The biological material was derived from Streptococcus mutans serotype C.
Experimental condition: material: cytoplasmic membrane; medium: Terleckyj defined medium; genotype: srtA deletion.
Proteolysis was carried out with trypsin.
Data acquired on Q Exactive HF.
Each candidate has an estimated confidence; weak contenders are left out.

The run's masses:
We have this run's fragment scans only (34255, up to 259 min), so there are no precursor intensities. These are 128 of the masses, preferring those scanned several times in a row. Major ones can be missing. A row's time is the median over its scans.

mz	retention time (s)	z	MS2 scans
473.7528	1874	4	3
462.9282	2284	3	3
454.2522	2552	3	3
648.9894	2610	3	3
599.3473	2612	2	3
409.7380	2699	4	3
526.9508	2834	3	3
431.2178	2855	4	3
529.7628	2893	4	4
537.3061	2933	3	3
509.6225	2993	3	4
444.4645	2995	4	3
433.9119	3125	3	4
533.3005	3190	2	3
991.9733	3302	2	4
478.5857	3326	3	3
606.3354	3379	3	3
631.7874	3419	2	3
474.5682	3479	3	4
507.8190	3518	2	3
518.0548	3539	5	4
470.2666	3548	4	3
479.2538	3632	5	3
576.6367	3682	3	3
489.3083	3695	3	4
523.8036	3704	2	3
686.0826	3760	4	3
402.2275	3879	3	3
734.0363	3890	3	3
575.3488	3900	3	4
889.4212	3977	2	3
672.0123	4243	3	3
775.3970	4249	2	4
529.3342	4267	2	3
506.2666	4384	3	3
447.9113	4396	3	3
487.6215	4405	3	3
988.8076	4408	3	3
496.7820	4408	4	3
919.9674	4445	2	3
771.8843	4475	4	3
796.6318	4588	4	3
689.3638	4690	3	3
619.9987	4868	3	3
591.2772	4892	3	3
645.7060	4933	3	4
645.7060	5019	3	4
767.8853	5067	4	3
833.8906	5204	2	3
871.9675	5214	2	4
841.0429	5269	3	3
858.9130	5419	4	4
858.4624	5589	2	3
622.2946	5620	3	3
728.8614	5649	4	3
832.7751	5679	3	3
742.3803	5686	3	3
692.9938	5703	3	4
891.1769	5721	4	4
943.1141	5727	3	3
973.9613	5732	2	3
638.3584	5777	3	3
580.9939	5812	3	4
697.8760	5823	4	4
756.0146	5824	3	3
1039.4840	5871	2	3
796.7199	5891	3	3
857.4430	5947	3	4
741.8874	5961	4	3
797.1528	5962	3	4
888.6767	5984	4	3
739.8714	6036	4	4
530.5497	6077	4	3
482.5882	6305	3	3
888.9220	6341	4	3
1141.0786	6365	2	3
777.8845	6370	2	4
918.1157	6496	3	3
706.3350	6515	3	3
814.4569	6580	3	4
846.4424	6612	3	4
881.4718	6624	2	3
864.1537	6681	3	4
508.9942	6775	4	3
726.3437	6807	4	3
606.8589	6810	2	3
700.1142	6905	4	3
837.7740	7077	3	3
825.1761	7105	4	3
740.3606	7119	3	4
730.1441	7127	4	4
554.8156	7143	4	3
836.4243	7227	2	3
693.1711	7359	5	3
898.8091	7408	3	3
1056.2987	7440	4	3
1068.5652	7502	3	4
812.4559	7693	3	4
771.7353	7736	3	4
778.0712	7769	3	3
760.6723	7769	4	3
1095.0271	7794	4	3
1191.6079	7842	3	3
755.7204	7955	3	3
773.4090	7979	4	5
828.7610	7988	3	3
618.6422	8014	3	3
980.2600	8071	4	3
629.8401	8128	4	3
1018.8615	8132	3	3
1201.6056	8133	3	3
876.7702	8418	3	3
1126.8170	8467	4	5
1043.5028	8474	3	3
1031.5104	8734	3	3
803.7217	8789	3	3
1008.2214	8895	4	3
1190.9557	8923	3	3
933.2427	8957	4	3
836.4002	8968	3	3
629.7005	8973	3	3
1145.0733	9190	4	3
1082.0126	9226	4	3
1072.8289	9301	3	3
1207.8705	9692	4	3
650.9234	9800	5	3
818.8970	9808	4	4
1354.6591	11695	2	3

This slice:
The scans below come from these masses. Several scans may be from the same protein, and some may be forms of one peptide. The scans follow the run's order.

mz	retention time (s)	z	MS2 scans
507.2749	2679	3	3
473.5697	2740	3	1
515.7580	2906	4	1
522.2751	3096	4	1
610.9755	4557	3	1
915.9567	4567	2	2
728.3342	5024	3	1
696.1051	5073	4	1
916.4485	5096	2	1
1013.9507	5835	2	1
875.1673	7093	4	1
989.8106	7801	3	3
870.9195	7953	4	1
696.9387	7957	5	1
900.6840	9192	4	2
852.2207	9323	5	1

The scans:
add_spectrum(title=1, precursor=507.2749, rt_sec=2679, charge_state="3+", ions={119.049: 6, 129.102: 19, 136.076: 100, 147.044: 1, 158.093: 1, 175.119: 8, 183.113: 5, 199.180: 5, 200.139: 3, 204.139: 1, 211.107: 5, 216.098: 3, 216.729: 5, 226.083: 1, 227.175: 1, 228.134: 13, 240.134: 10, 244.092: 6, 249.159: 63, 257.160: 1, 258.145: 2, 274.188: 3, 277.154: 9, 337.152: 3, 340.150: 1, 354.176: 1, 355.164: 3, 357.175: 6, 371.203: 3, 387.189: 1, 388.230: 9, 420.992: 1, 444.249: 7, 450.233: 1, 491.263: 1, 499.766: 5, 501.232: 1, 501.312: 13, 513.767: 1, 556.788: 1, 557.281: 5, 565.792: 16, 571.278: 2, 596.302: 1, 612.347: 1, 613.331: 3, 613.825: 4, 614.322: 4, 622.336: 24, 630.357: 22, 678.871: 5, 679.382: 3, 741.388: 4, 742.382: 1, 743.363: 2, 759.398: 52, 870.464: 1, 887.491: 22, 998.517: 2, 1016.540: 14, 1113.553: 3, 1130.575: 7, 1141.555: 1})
Proposed sequence: YILNEKEELNVR [0.99]
Annotated peaks:
175.12: y1
274.19: y2
388.23: y3
501.31: y4
630.36: y5
759.40: y6
887.49: y7
444.25: y7 2+
1016.54: y8
1130.58: y9
565.79: y9 2+
622.34: y10 2+
678.87: y11 2+
277.15: b2
158.09: y1-NH3
257.16: y2-NH3
371.20: y3-NH3
612.35: y5-H2O
613.33: y5-NH3
741.39: y6-H2O
870.46: y7-NH3
998.52: y8-H2O
499.77: y8-H2O 2+
1113.55: y9-NH3
556.79: y9-H2O 2+
557.28: y9-NH3 2+
613.83: y10-NH3 2+
249.16: a2
199.18: int. IL-CO
200.14: int. LN-CO
216.10: int. NE-CO
226.08: int. NE-H2O
227.18: int. IL
228.13: int. LN
240.13: int. EK-H2O
244.09: int. NE
258.15: int. EK
357.18: int. LNE
387.19: int. EKE
501.23: int. NEKE
136.08: imm. Y
614.32: y10-NH3 2+ isotope

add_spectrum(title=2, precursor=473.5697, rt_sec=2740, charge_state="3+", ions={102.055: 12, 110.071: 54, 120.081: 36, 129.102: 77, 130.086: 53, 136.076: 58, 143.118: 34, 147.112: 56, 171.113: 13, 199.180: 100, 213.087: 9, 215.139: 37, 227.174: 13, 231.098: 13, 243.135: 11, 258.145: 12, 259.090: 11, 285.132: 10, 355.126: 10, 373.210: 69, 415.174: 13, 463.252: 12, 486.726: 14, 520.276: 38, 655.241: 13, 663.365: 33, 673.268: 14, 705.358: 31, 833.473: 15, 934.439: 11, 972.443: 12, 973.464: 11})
Proposed sequence: LLEENYHFPEK [0.99]
Annotated peaks:
147.11: y1
373.21: y3
520.28: y4
934.44: y7
227.17: b2
129.10: y1-H2O
130.09: y1-NH3
258.15: y2-H2O
199.18: a2
215.14: int. LE-CO
231.10: int. EE-CO
243.14: int. LE
259.09: int. EE
285.13: int. HF
415.17: int. NYH
102.06: imm. E
110.07: imm. H
120.08: imm. F
136.08: imm. Y

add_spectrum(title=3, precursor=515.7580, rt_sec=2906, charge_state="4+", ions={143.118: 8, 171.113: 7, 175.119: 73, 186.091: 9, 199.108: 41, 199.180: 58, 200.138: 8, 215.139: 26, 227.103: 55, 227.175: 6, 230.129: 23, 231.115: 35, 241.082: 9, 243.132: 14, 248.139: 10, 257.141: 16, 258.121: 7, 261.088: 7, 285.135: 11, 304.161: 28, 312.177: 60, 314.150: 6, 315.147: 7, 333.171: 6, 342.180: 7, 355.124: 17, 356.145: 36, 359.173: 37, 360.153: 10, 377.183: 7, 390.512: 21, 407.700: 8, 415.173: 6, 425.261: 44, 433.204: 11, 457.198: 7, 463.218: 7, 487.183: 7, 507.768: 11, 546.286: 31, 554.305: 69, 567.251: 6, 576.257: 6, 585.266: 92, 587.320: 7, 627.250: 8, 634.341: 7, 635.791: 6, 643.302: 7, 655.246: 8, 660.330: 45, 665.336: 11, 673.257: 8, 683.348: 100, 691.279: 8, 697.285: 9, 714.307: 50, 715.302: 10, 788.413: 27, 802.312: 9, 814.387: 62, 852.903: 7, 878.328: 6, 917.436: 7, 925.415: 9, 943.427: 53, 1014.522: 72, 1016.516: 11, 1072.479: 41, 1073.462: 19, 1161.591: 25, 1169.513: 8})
Against scan 2, this peptide measures about 641.32 Da heavier. The peaks in common include scan 2's b2. Shifted by that mass: scan 2's y3 to 1014.52 (y8 here), y4 to 1161.59 (y9 here).
Proposed sequence: LLEENYHFPEKNIEER [0.99]
Annotated peaks:
175.12: y1
304.16: y2
433.20: y3
546.29: y4
660.33: y5
1014.52: y8
507.77: y8 2+
1161.59: y9
852.90: y13 2+
227.18: b2
643.30: y5-NH3
199.18: a2
415.17: int. NYH
Looks chimeric with: QFTPEEMEELHR (3+, m/z 515.91): y2 312.18, b3 377.18, y3 425.26, y4 554.31, y5 683.35, y6 814.39, y7 943.43, y8 1072.48

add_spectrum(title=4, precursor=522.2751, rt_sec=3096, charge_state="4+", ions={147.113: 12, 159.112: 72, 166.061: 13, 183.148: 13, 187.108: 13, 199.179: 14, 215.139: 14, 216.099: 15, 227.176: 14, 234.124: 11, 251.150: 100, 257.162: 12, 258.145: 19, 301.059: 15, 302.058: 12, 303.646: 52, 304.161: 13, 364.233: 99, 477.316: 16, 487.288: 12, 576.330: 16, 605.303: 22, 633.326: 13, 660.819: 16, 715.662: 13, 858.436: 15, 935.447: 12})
Proposed sequence: LHLIGQSQTTFREWNQK [0.90]
Annotated peaks:
147.11: y1
605.30: y9 2+
251.15: b2
364.23: b3
477.32: b4
257.16: y2-H2O
258.15: y2-NH3
660.82: y10-NH3 2+
199.18: int. LI-CO
216.10: int. QS
227.18: int. LI

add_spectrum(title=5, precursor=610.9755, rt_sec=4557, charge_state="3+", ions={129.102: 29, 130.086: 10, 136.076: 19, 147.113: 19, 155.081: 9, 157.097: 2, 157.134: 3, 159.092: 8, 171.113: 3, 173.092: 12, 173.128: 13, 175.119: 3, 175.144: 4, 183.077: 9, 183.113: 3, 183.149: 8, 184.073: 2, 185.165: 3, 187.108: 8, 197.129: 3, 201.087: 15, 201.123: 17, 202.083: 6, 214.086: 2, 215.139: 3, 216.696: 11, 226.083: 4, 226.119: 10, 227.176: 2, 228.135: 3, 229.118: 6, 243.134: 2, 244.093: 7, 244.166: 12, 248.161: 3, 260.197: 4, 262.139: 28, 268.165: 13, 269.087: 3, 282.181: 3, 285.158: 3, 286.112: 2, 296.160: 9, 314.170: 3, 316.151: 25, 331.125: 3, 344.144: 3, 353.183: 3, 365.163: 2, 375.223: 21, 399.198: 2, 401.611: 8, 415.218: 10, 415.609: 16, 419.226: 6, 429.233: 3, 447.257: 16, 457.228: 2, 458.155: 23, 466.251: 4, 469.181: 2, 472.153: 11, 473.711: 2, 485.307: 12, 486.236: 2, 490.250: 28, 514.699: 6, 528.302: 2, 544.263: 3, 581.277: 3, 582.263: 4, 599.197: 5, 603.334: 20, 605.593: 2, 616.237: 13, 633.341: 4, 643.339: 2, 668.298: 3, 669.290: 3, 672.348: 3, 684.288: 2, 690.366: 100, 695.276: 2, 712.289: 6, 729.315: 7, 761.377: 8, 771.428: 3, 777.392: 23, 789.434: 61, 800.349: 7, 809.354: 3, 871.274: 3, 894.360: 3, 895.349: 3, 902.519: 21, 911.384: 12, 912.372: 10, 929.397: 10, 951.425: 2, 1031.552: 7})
Proposed sequence: EAIGNNSNELVSLDLDK [0.99]
Annotated peaks:
147.11: y1
262.14: y2
375.22: y3
490.25: y4
603.33: y5
690.37: y6
789.43: y7
902.52: y8
1031.55: y9
201.09: b2
314.17: b3
800.35: b8
929.40: b9
129.10: y1-H2O
130.09: y1-NH3
672.35: y6-H2O
771.43: y7-H2O
183.08: b2-H2O
296.16: b3-H2O
353.18: b4-H2O
668.30: b7-H2O
911.38: b9-H2O
912.37: b9-NH3
173.09: a2
171.11: int. IG
173.13: int. SL-CO
183.11: int. SL-H2O
184.07: int. NS-H2O
187.11: int. VS
201.12: int. SL
202.08: int. NS
215.14: int. EL-CO
226.08: int. NE-H2O
229.12: int. LD
243.13: int. EL
244.09: int. NE
285.16: int. IGN
286.11: int. GNN
316.15: int. SLD
331.13: int. SNE
344.14: int. DLD
399.20: int. IGNN
415.22: int. VSLD
429.23: int. ELVS
457.23: int. LDLD

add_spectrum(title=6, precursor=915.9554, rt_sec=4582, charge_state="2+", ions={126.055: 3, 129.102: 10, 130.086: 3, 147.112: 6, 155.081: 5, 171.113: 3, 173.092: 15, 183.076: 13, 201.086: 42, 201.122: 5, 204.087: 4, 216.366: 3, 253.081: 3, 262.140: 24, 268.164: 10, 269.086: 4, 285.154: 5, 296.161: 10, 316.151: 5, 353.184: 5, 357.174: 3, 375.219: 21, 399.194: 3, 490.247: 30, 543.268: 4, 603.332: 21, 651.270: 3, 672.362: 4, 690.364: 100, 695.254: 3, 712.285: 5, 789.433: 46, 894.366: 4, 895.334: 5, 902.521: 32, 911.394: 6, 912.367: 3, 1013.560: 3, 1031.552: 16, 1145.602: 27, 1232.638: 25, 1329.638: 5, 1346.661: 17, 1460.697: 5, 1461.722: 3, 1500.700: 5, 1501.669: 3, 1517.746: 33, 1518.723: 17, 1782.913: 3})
The same neutral mass as scan 5, at another charge and at about the same time. Shared peaks include that scan's y2, y3, y4, y5, y6, y7, y8 and y9.
Proposed sequence: EAIGNNSNELVSLDLDK [0.99]
Annotated peaks:
147.11: y1
262.14: y2
375.22: y3
490.25: y4
603.33: y5
690.36: y6
789.43: y7
902.52: y8
1031.55: y9
1145.60: y10
1232.64: y11
1346.66: y12
1460.70: y13
1517.75: y14
201.09: b2
129.10: y1-H2O
130.09: y1-NH3
672.36: y6-H2O
1013.56: y9-H2O
1329.64: y12-NH3
1500.70: y14-NH3
183.08: b2-H2O
296.16: b3-H2O
353.18: b4-H2O
911.39: b9-H2O
912.37: b9-NH3
173.09: a2
171.11: int. IG
201.12: int. SL
285.15: int. IGN
316.15: int. SLD
357.17: int. NEL

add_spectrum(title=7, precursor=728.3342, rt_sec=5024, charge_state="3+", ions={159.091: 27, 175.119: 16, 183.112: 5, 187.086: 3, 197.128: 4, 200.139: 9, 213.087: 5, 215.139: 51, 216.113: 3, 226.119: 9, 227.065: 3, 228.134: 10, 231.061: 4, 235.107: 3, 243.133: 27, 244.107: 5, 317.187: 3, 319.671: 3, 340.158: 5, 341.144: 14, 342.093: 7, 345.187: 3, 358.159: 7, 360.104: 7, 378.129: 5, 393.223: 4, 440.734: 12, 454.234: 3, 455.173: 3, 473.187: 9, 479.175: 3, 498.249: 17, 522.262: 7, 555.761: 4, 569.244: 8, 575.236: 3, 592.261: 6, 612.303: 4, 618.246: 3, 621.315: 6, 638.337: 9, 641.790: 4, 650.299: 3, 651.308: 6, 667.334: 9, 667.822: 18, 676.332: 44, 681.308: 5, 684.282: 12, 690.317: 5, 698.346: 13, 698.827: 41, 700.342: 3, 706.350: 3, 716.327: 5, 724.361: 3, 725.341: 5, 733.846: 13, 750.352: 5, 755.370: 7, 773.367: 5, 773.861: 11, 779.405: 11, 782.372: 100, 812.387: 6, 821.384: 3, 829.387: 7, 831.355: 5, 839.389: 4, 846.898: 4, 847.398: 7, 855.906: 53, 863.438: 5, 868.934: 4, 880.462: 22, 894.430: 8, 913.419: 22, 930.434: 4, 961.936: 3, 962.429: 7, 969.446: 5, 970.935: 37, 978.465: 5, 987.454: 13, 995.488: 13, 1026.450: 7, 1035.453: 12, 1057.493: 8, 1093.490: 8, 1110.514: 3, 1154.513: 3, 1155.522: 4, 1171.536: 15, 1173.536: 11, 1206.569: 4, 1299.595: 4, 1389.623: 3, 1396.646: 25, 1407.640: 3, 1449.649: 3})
Proposed sequence: LEDDFPDQLDDLESGYRR [0.99]
Annotated peaks:
175.12: y1
638.34: y5
319.67: y5 2+
880.46: y7
440.73: y7 2+
995.49: y8
498.25: y8 2+
1110.51: y9
555.76: y9 2+
612.30: y10 2+
676.33: y11 2+
733.85: y12 2+
782.37: y13 2+
855.91: y14 2+
913.42: y15 2+
970.94: y16 2+
1035.45: y17 2+
243.13: b2
358.16: b3
473.19: b4
621.32: y5-NH3
750.35: y6-NH3
863.44: y7-NH3
978.47: y8-NH3
1093.49: y9-NH3
1206.57: y10-NH3
667.82: y11-NH3 2+
1449.65: y12-NH3
773.37: y13-H2O 2+
773.86: y13-NH3 2+
846.90: y14-H2O 2+
847.40: y14-NH3 2+
961.94: y16-H2O 2+
1026.45: y17-H2O 2+
455.17: b4-H2O
215.14: a2
213.09: int. PD
231.06: int. DD
341.14: int. PDQ
342.09: int. EDD-H2O
360.10: int. EDD
378.13: int. DDF
684.28: int. PDQLDD
962.43: y16-H2O 2+ isotope
Looks chimeric with: KGTGPGAEMTGWLNLPQNYDKEEFAR (4+, m/z 728.10): y3 393.22, y5 651.31, b8 698.35, y6 779.41, b9 829.39, y7 894.43, b10 930.43, b11 987.45, y8 1057.49, y9 1171.54, b12 1173.54, y10 1299.60, y11 1396.65

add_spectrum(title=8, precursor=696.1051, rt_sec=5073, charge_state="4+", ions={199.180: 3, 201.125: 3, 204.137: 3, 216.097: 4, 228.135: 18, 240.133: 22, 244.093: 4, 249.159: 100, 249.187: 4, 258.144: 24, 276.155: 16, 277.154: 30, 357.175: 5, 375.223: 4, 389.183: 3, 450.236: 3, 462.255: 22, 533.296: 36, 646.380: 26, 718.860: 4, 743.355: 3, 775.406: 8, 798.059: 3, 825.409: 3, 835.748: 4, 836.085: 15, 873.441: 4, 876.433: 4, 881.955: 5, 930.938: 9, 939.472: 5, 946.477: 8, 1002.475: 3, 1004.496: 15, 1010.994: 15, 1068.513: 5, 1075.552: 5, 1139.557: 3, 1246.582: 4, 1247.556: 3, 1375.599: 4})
Proposed sequence: YILNEKEELNVRDFNEEIASVEK [0.99]
Annotated peaks:
276.16: y2
375.22: y3
462.26: y4
533.30: y5
646.38: y6
718.86: y12 2+
825.41: y14 2+
881.96: y15 2+
946.48: y16 2+
1010.99: y17 2+
1139.56: y19 2+
798.06: y20 3+
835.75: y21 3+
873.44: y22 3+
277.15: b2
939.47: b15 2+
1068.51: b17 2+
836.09: b21 3+
258.14: y2-H2O
1002.48: b8-NH3
249.16: a2
216.10: int. NE-CO
228.14: int. LN
244.09: int. NE
357.18: int. LNE

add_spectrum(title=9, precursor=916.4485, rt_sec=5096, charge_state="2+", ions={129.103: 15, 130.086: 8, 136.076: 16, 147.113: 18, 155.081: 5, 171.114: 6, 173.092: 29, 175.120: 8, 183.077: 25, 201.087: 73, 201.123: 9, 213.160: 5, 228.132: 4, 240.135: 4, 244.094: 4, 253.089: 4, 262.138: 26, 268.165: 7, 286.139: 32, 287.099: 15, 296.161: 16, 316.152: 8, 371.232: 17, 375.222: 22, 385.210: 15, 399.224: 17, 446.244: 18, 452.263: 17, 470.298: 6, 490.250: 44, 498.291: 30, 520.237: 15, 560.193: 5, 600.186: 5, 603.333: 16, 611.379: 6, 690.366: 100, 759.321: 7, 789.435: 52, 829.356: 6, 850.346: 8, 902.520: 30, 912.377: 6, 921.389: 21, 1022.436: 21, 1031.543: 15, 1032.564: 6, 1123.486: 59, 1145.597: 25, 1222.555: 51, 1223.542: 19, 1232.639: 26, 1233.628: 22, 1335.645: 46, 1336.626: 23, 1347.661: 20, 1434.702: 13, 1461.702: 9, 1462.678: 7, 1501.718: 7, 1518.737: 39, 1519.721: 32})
Relative to scan 5, this peptide measures about 0.98 Da heavier. Recurring here: that scan's y1, y2, y3, y4, y5, y6, y7 and y8.
Proposed sequence: EAIGNN(+0.98)SNELVSLDLDK [0.90]
Annotated peaks:
147.11: y1
262.14: y2
375.22: y3
490.25: y4
603.33: y5
690.37: y6
789.44: y7
902.52: y8
1145.60: y10
1232.64: y11
1347.66: y12
1461.70: y13
1518.74: y14
201.09: b2
129.10: y1-H2O
130.09: y1-NH3
183.08: b2-H2O
296.16: b3-H2O
912.38: b9-H2O
173.09: a2
171.11: int. IG
201.12: int. SL
213.16: int. LV
244.09: int. NE
287.10: int. GNN(+0.98)
316.15: int. SLD

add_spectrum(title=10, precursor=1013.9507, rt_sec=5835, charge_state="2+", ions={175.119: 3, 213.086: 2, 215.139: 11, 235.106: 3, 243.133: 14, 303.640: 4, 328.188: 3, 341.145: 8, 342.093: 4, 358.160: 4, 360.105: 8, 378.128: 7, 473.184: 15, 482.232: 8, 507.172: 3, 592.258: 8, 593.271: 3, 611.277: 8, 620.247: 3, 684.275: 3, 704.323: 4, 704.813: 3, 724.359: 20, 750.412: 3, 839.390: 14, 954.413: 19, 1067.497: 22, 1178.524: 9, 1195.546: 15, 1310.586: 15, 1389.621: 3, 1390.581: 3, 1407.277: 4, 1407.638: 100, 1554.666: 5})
Compared with scan 7, this peptide measures about 156.09 Da lighter. The peaks in common include scan 7's b2, b3, b4 and y1. Shifted by that mass, divided by the ion's charge: that scan's y5 to 482.23 (y4 here), y7 to 724.36 (y6 here), y8 to 839.39 (y7 here), y9 to 954.41 (y8 here), y13 2+ to 704.32 (y12 2+ here).
Proposed sequence: LEDDFPDQLDDLESGYR [0.99]
Annotated peaks:
175.12: y1
482.23: y4
611.28: y5
724.36: y6
839.39: y7
954.41: y8
1067.50: y9
1195.55: y10
1310.59: y11
1407.64: y12
704.32: y12 2+
243.13: b2
358.16: b3
473.18: b4
620.25: b5
593.27: y5-H2O
1178.52: y10-NH3
1389.62: y12-H2O
215.14: a2
592.26: a5
213.09: int. PD
341.15: int. PDQ
342.09: int. EDD-H2O
360.11: int. EDD
378.13: int. DDF
507.17: int. EDDF

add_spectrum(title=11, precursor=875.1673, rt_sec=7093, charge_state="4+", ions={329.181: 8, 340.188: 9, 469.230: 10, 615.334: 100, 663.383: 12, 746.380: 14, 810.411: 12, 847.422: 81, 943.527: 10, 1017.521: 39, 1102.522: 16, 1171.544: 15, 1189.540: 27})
Proposed sequence: VLHALEM(+15.99)YESLQASIEEGDSNFGITMPEIEK isolated at M+1 [0.80] or VLHALEM(+15.99)YESLQASIEEGDSN(+0.98)FGITMPEIEK [0.05] or something else [0.15]
Annotated peaks (best match):
615.33: y5
746.38: y6
847.42: y7
1017.52: y9
663.38: b6
810.41: b7
1102.52: b9
1189.54: b10
1171.54: b10-H2O
329.18: int. SLQ
340.19: int. PEI
469.23: int. PEIE

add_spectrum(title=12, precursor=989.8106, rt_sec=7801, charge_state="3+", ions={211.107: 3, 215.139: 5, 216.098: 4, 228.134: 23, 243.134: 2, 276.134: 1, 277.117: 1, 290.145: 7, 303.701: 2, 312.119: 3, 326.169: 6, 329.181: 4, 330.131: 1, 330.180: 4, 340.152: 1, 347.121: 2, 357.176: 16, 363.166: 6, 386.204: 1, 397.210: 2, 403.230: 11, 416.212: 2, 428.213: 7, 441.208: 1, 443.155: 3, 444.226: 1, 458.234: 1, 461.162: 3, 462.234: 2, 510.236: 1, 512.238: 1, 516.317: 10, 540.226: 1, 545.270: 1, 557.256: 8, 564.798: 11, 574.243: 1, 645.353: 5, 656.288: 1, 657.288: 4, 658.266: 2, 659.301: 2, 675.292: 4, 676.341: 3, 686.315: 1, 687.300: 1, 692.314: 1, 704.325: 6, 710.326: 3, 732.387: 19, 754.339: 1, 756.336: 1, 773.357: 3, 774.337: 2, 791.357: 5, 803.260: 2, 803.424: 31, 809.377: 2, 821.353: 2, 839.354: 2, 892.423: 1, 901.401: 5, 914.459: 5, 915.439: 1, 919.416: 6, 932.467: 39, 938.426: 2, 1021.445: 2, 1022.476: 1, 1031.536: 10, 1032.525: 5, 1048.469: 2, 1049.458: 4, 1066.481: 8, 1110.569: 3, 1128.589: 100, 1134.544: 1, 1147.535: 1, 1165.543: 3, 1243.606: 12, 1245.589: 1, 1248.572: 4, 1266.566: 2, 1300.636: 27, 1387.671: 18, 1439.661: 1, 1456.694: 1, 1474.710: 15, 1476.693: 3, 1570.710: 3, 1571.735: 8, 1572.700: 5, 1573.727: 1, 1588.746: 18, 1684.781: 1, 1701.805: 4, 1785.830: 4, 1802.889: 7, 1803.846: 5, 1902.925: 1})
Proposed sequence: NIEAEFSQFVTLNSSGDPVEASEILDR [0.99]
Annotated peaks:
290.15: y2
403.23: y3
516.32: y4
645.35: y5
732.39: y6
803.42: y7
932.47: y8
1031.54: y9
1128.59: y10
564.80: y10 2+
1243.61: y11
1300.64: y12
1387.67: y13
1474.71: y14
1588.75: y15
1802.89: y17
228.13: b2
357.18: b3
428.21: b4
557.26: b5
704.33: b6
791.36: b7
919.42: b8
1066.48: b9
1165.54: b10
386.20: y3-NH3
914.46: y8-H2O
915.44: y8-NH3
1110.57: y10-H2O
1456.69: y14-H2O
211.11: b2-NH3
340.15: b3-NH3
540.23: b5-NH3
686.32: b6-H2O
687.30: b6-NH3
774.34: b7-NH3
901.40: b8-H2O
1048.47: b9-H2O
1049.46: b9-NH3
1147.54: b10-H2O
1476.69: b13-NH3
329.18: a3
215.14: int. TL
216.10: int. SQ
243.13: int. IE
276.13: int. QF
277.12: int. EF
312.12: int. EAE-H2O
326.17: int. PVE
330.13: int. EAE
347.12: int. SSGD
363.17: int. FSQ
397.21: int. PVEA
416.21: int. TLNS
462.23: int. SQFV
510.24: int. FSQF

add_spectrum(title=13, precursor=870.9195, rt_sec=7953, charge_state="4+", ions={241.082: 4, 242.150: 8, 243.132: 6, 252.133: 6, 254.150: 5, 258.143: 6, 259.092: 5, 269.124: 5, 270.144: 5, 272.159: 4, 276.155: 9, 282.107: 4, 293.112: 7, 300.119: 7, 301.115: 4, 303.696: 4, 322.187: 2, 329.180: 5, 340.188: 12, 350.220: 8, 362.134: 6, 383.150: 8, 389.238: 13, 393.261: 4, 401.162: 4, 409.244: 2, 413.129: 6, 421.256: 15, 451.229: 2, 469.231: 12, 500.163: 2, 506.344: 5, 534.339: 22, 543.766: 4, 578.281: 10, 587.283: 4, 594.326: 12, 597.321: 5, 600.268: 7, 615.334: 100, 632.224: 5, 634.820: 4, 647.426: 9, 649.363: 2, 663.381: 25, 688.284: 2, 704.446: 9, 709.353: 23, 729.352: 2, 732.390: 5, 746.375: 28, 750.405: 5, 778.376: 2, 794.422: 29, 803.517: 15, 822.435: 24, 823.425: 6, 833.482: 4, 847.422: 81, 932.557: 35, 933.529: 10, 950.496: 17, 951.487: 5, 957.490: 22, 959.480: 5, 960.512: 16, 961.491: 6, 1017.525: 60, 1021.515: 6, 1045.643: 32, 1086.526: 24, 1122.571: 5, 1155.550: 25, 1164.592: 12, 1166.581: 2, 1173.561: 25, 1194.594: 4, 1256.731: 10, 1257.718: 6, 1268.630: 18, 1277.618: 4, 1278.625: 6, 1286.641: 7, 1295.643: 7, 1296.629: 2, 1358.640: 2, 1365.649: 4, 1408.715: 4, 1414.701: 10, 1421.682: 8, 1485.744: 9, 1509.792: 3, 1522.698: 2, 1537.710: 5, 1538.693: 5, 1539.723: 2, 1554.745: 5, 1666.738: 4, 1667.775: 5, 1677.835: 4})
Proposed sequence: VLHALEMYESLQASIEEGDSNFGITMPEIEK [0.99]
Annotated peaks:
276.16: y2
389.24: y3
615.33: y5
746.38: y6
847.42: y7
960.51: y8
1017.53: y9
1164.59: y10
1278.63: y11
1537.71: y14
350.22: b3
421.26: b4
534.34: b5
663.38: b6
794.42: b7
957.49: b8
1086.53: b9
543.77: b9 2+
1173.56: b10
587.28: b10 2+
1286.64: b11
1414.70: b12
1485.74: b13
1667.78: b30 2+
258.14: y2-H2O
597.32: y5-H2O
729.35: y6-NH3
1155.55: b10-H2O
578.28: b10-H2O 2+
1268.63: b11-H2O
634.82: b11-H2O 2+
1554.75: b14-H2O
778.38: b14-NH3 2+
393.26: a4
506.34: a5
241.08: int. EE-H2O
242.15: int. LQ
243.13: int. LE
254.15: int. ASI-H2O
259.09: int. EE
272.16: int. ASI
293.11: int. YE
322.19: int. LHA
329.18: int. SLQ
340.19: int. PEI
451.23: int. HALE
469.23: int. PEIE

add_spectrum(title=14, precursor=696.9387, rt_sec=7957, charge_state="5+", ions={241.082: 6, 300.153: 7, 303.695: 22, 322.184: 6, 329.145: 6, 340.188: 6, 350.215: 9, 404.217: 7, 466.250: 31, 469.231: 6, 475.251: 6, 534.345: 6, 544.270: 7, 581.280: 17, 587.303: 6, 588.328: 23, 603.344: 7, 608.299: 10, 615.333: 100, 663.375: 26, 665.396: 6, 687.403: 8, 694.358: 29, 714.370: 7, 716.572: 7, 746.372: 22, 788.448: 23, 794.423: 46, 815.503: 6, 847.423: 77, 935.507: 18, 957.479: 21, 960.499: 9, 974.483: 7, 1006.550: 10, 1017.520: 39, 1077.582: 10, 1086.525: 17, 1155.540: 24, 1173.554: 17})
Same neutral mass as scan 13, in a different charge state and at about the same time. Shared peaks include that scan's b8, b9, b10, y5, y6, y7, y8 and y9.
Proposed sequence: VLHALEMYESLQASIEEGDSNFGITMPEIEK [0.90]
Annotated peaks:
615.33: y5
746.37: y6
847.42: y7
960.50: y8
1017.52: y9
350.22: b3
534.35: b5
663.38: b6
794.42: b7
957.48: b8
1086.53: b9
1173.55: b10
1155.54: b10-H2O
322.18: int. LHA

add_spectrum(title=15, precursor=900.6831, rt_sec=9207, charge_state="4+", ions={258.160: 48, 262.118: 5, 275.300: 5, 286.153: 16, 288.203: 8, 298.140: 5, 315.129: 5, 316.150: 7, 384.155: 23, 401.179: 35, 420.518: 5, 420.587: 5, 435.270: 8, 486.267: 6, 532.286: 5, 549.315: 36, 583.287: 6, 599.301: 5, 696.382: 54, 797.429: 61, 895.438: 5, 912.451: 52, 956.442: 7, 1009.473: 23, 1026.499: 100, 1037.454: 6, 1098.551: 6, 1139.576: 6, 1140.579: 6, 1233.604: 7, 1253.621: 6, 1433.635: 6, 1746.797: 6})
Proposed sequence: WVDLSLNSFSDIENHIFEAENLNDTFNFIR [0.90]
Annotated peaks:
288.20: y2
435.27: y3
549.32: y4
696.38: y5
797.43: y6
912.45: y7
1026.50: y8
1139.58: y9
1253.62: y10
286.15: b2
401.18: b3
1009.47: b17 2+
532.29: y4-NH3
895.44: y7-NH3
583.29: b5-H2O
258.16: a2
262.12: int. FN
298.14: int. DLS-H2O
315.13: int. AEN
316.15: int. DLS
1140.58: y9 isotope

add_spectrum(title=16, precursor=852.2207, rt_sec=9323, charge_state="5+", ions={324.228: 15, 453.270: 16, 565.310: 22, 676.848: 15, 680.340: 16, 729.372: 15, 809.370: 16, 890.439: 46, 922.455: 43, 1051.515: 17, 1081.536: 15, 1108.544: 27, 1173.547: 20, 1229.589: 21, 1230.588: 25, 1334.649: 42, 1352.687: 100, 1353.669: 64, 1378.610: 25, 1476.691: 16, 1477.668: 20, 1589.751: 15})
Proposed sequence: DFNEEIASVEKDVLPIIENFDTQ(+0.98)EKPFSVLEDKFDR [0.45] or DFNEEIASVEKDVLPIIEN(+0.98)FDTQEKPFSVLEDKFDR [0.35] or something else [0.20]
Annotated peaks (best match):
565.31: y4
680.34: y5
809.37: y6
922.46: y7
1108.54: y9
1352.69: y11
676.85: y11 2+
1051.52: y17 2+
1229.59: y20 2+
1334.65: y22 2+
1476.69: b13
1589.75: b14
324.23: int. LPI
453.27: int. PIIE

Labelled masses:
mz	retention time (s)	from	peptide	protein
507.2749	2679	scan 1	YILNEKEELNVR	ezrA
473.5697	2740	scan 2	LLEENYHFPEK	ezrA
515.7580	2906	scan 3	LLEENYHFPEKNIEER	ezrA
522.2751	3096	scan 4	LHLIGQSQTTFREWNQK	ezrA
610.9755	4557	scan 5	EAIGNNSNELVSLDLDK	ezrA
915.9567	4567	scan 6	EAIGNNSNELVSLDLDK	ezrA
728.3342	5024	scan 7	LEDDFPDQLDDLESGYRR	ezrA
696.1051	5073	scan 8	YILNEKEELNVRDFNEEIASVEK	ezrA
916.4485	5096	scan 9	EAIGNN(+0.98)SNELVSLDLDK	ezrA
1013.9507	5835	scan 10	LEDDFPDQLDDLESGYR	ezrA
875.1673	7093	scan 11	VLHALEM(+15.99)YESLQASIEEGDSNFGITMPEIEK isolated at M+1 (uncertain)	ezrA
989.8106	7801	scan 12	NIEAEFSQFVTLNSSGDPVEASEILDR	ezrA
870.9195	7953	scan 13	VLHALEMYESLQASIEEGDSNFGITMPEIEK	ezrA
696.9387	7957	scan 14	VLHALEMYESLQASIEEGDSNFGITMPEIEK	ezrA
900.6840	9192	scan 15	WVDLSLNSFSDIENHIFEAENLNDTFNFIR	ezrA
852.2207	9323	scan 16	DFNEEIASVEKDVLPIIENFDTQ(+0.98)EKPFSVLEDKFDR (only a guess)	ezrA, if the peptide is right

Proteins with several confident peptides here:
- Scans 1, 2, 3, 4, 5, 6, 7, 8, 9, 10, 11, 12, 13, 14 and 15: 11 peptides of Septation ring formation regulator EzrA (ezrA, Q8DTQ3). These scans cover residues 59-105, 145-175, 179-205, 227-260, 266-282 and 343-365 of its 574 residues. Scan 16 may belong here too.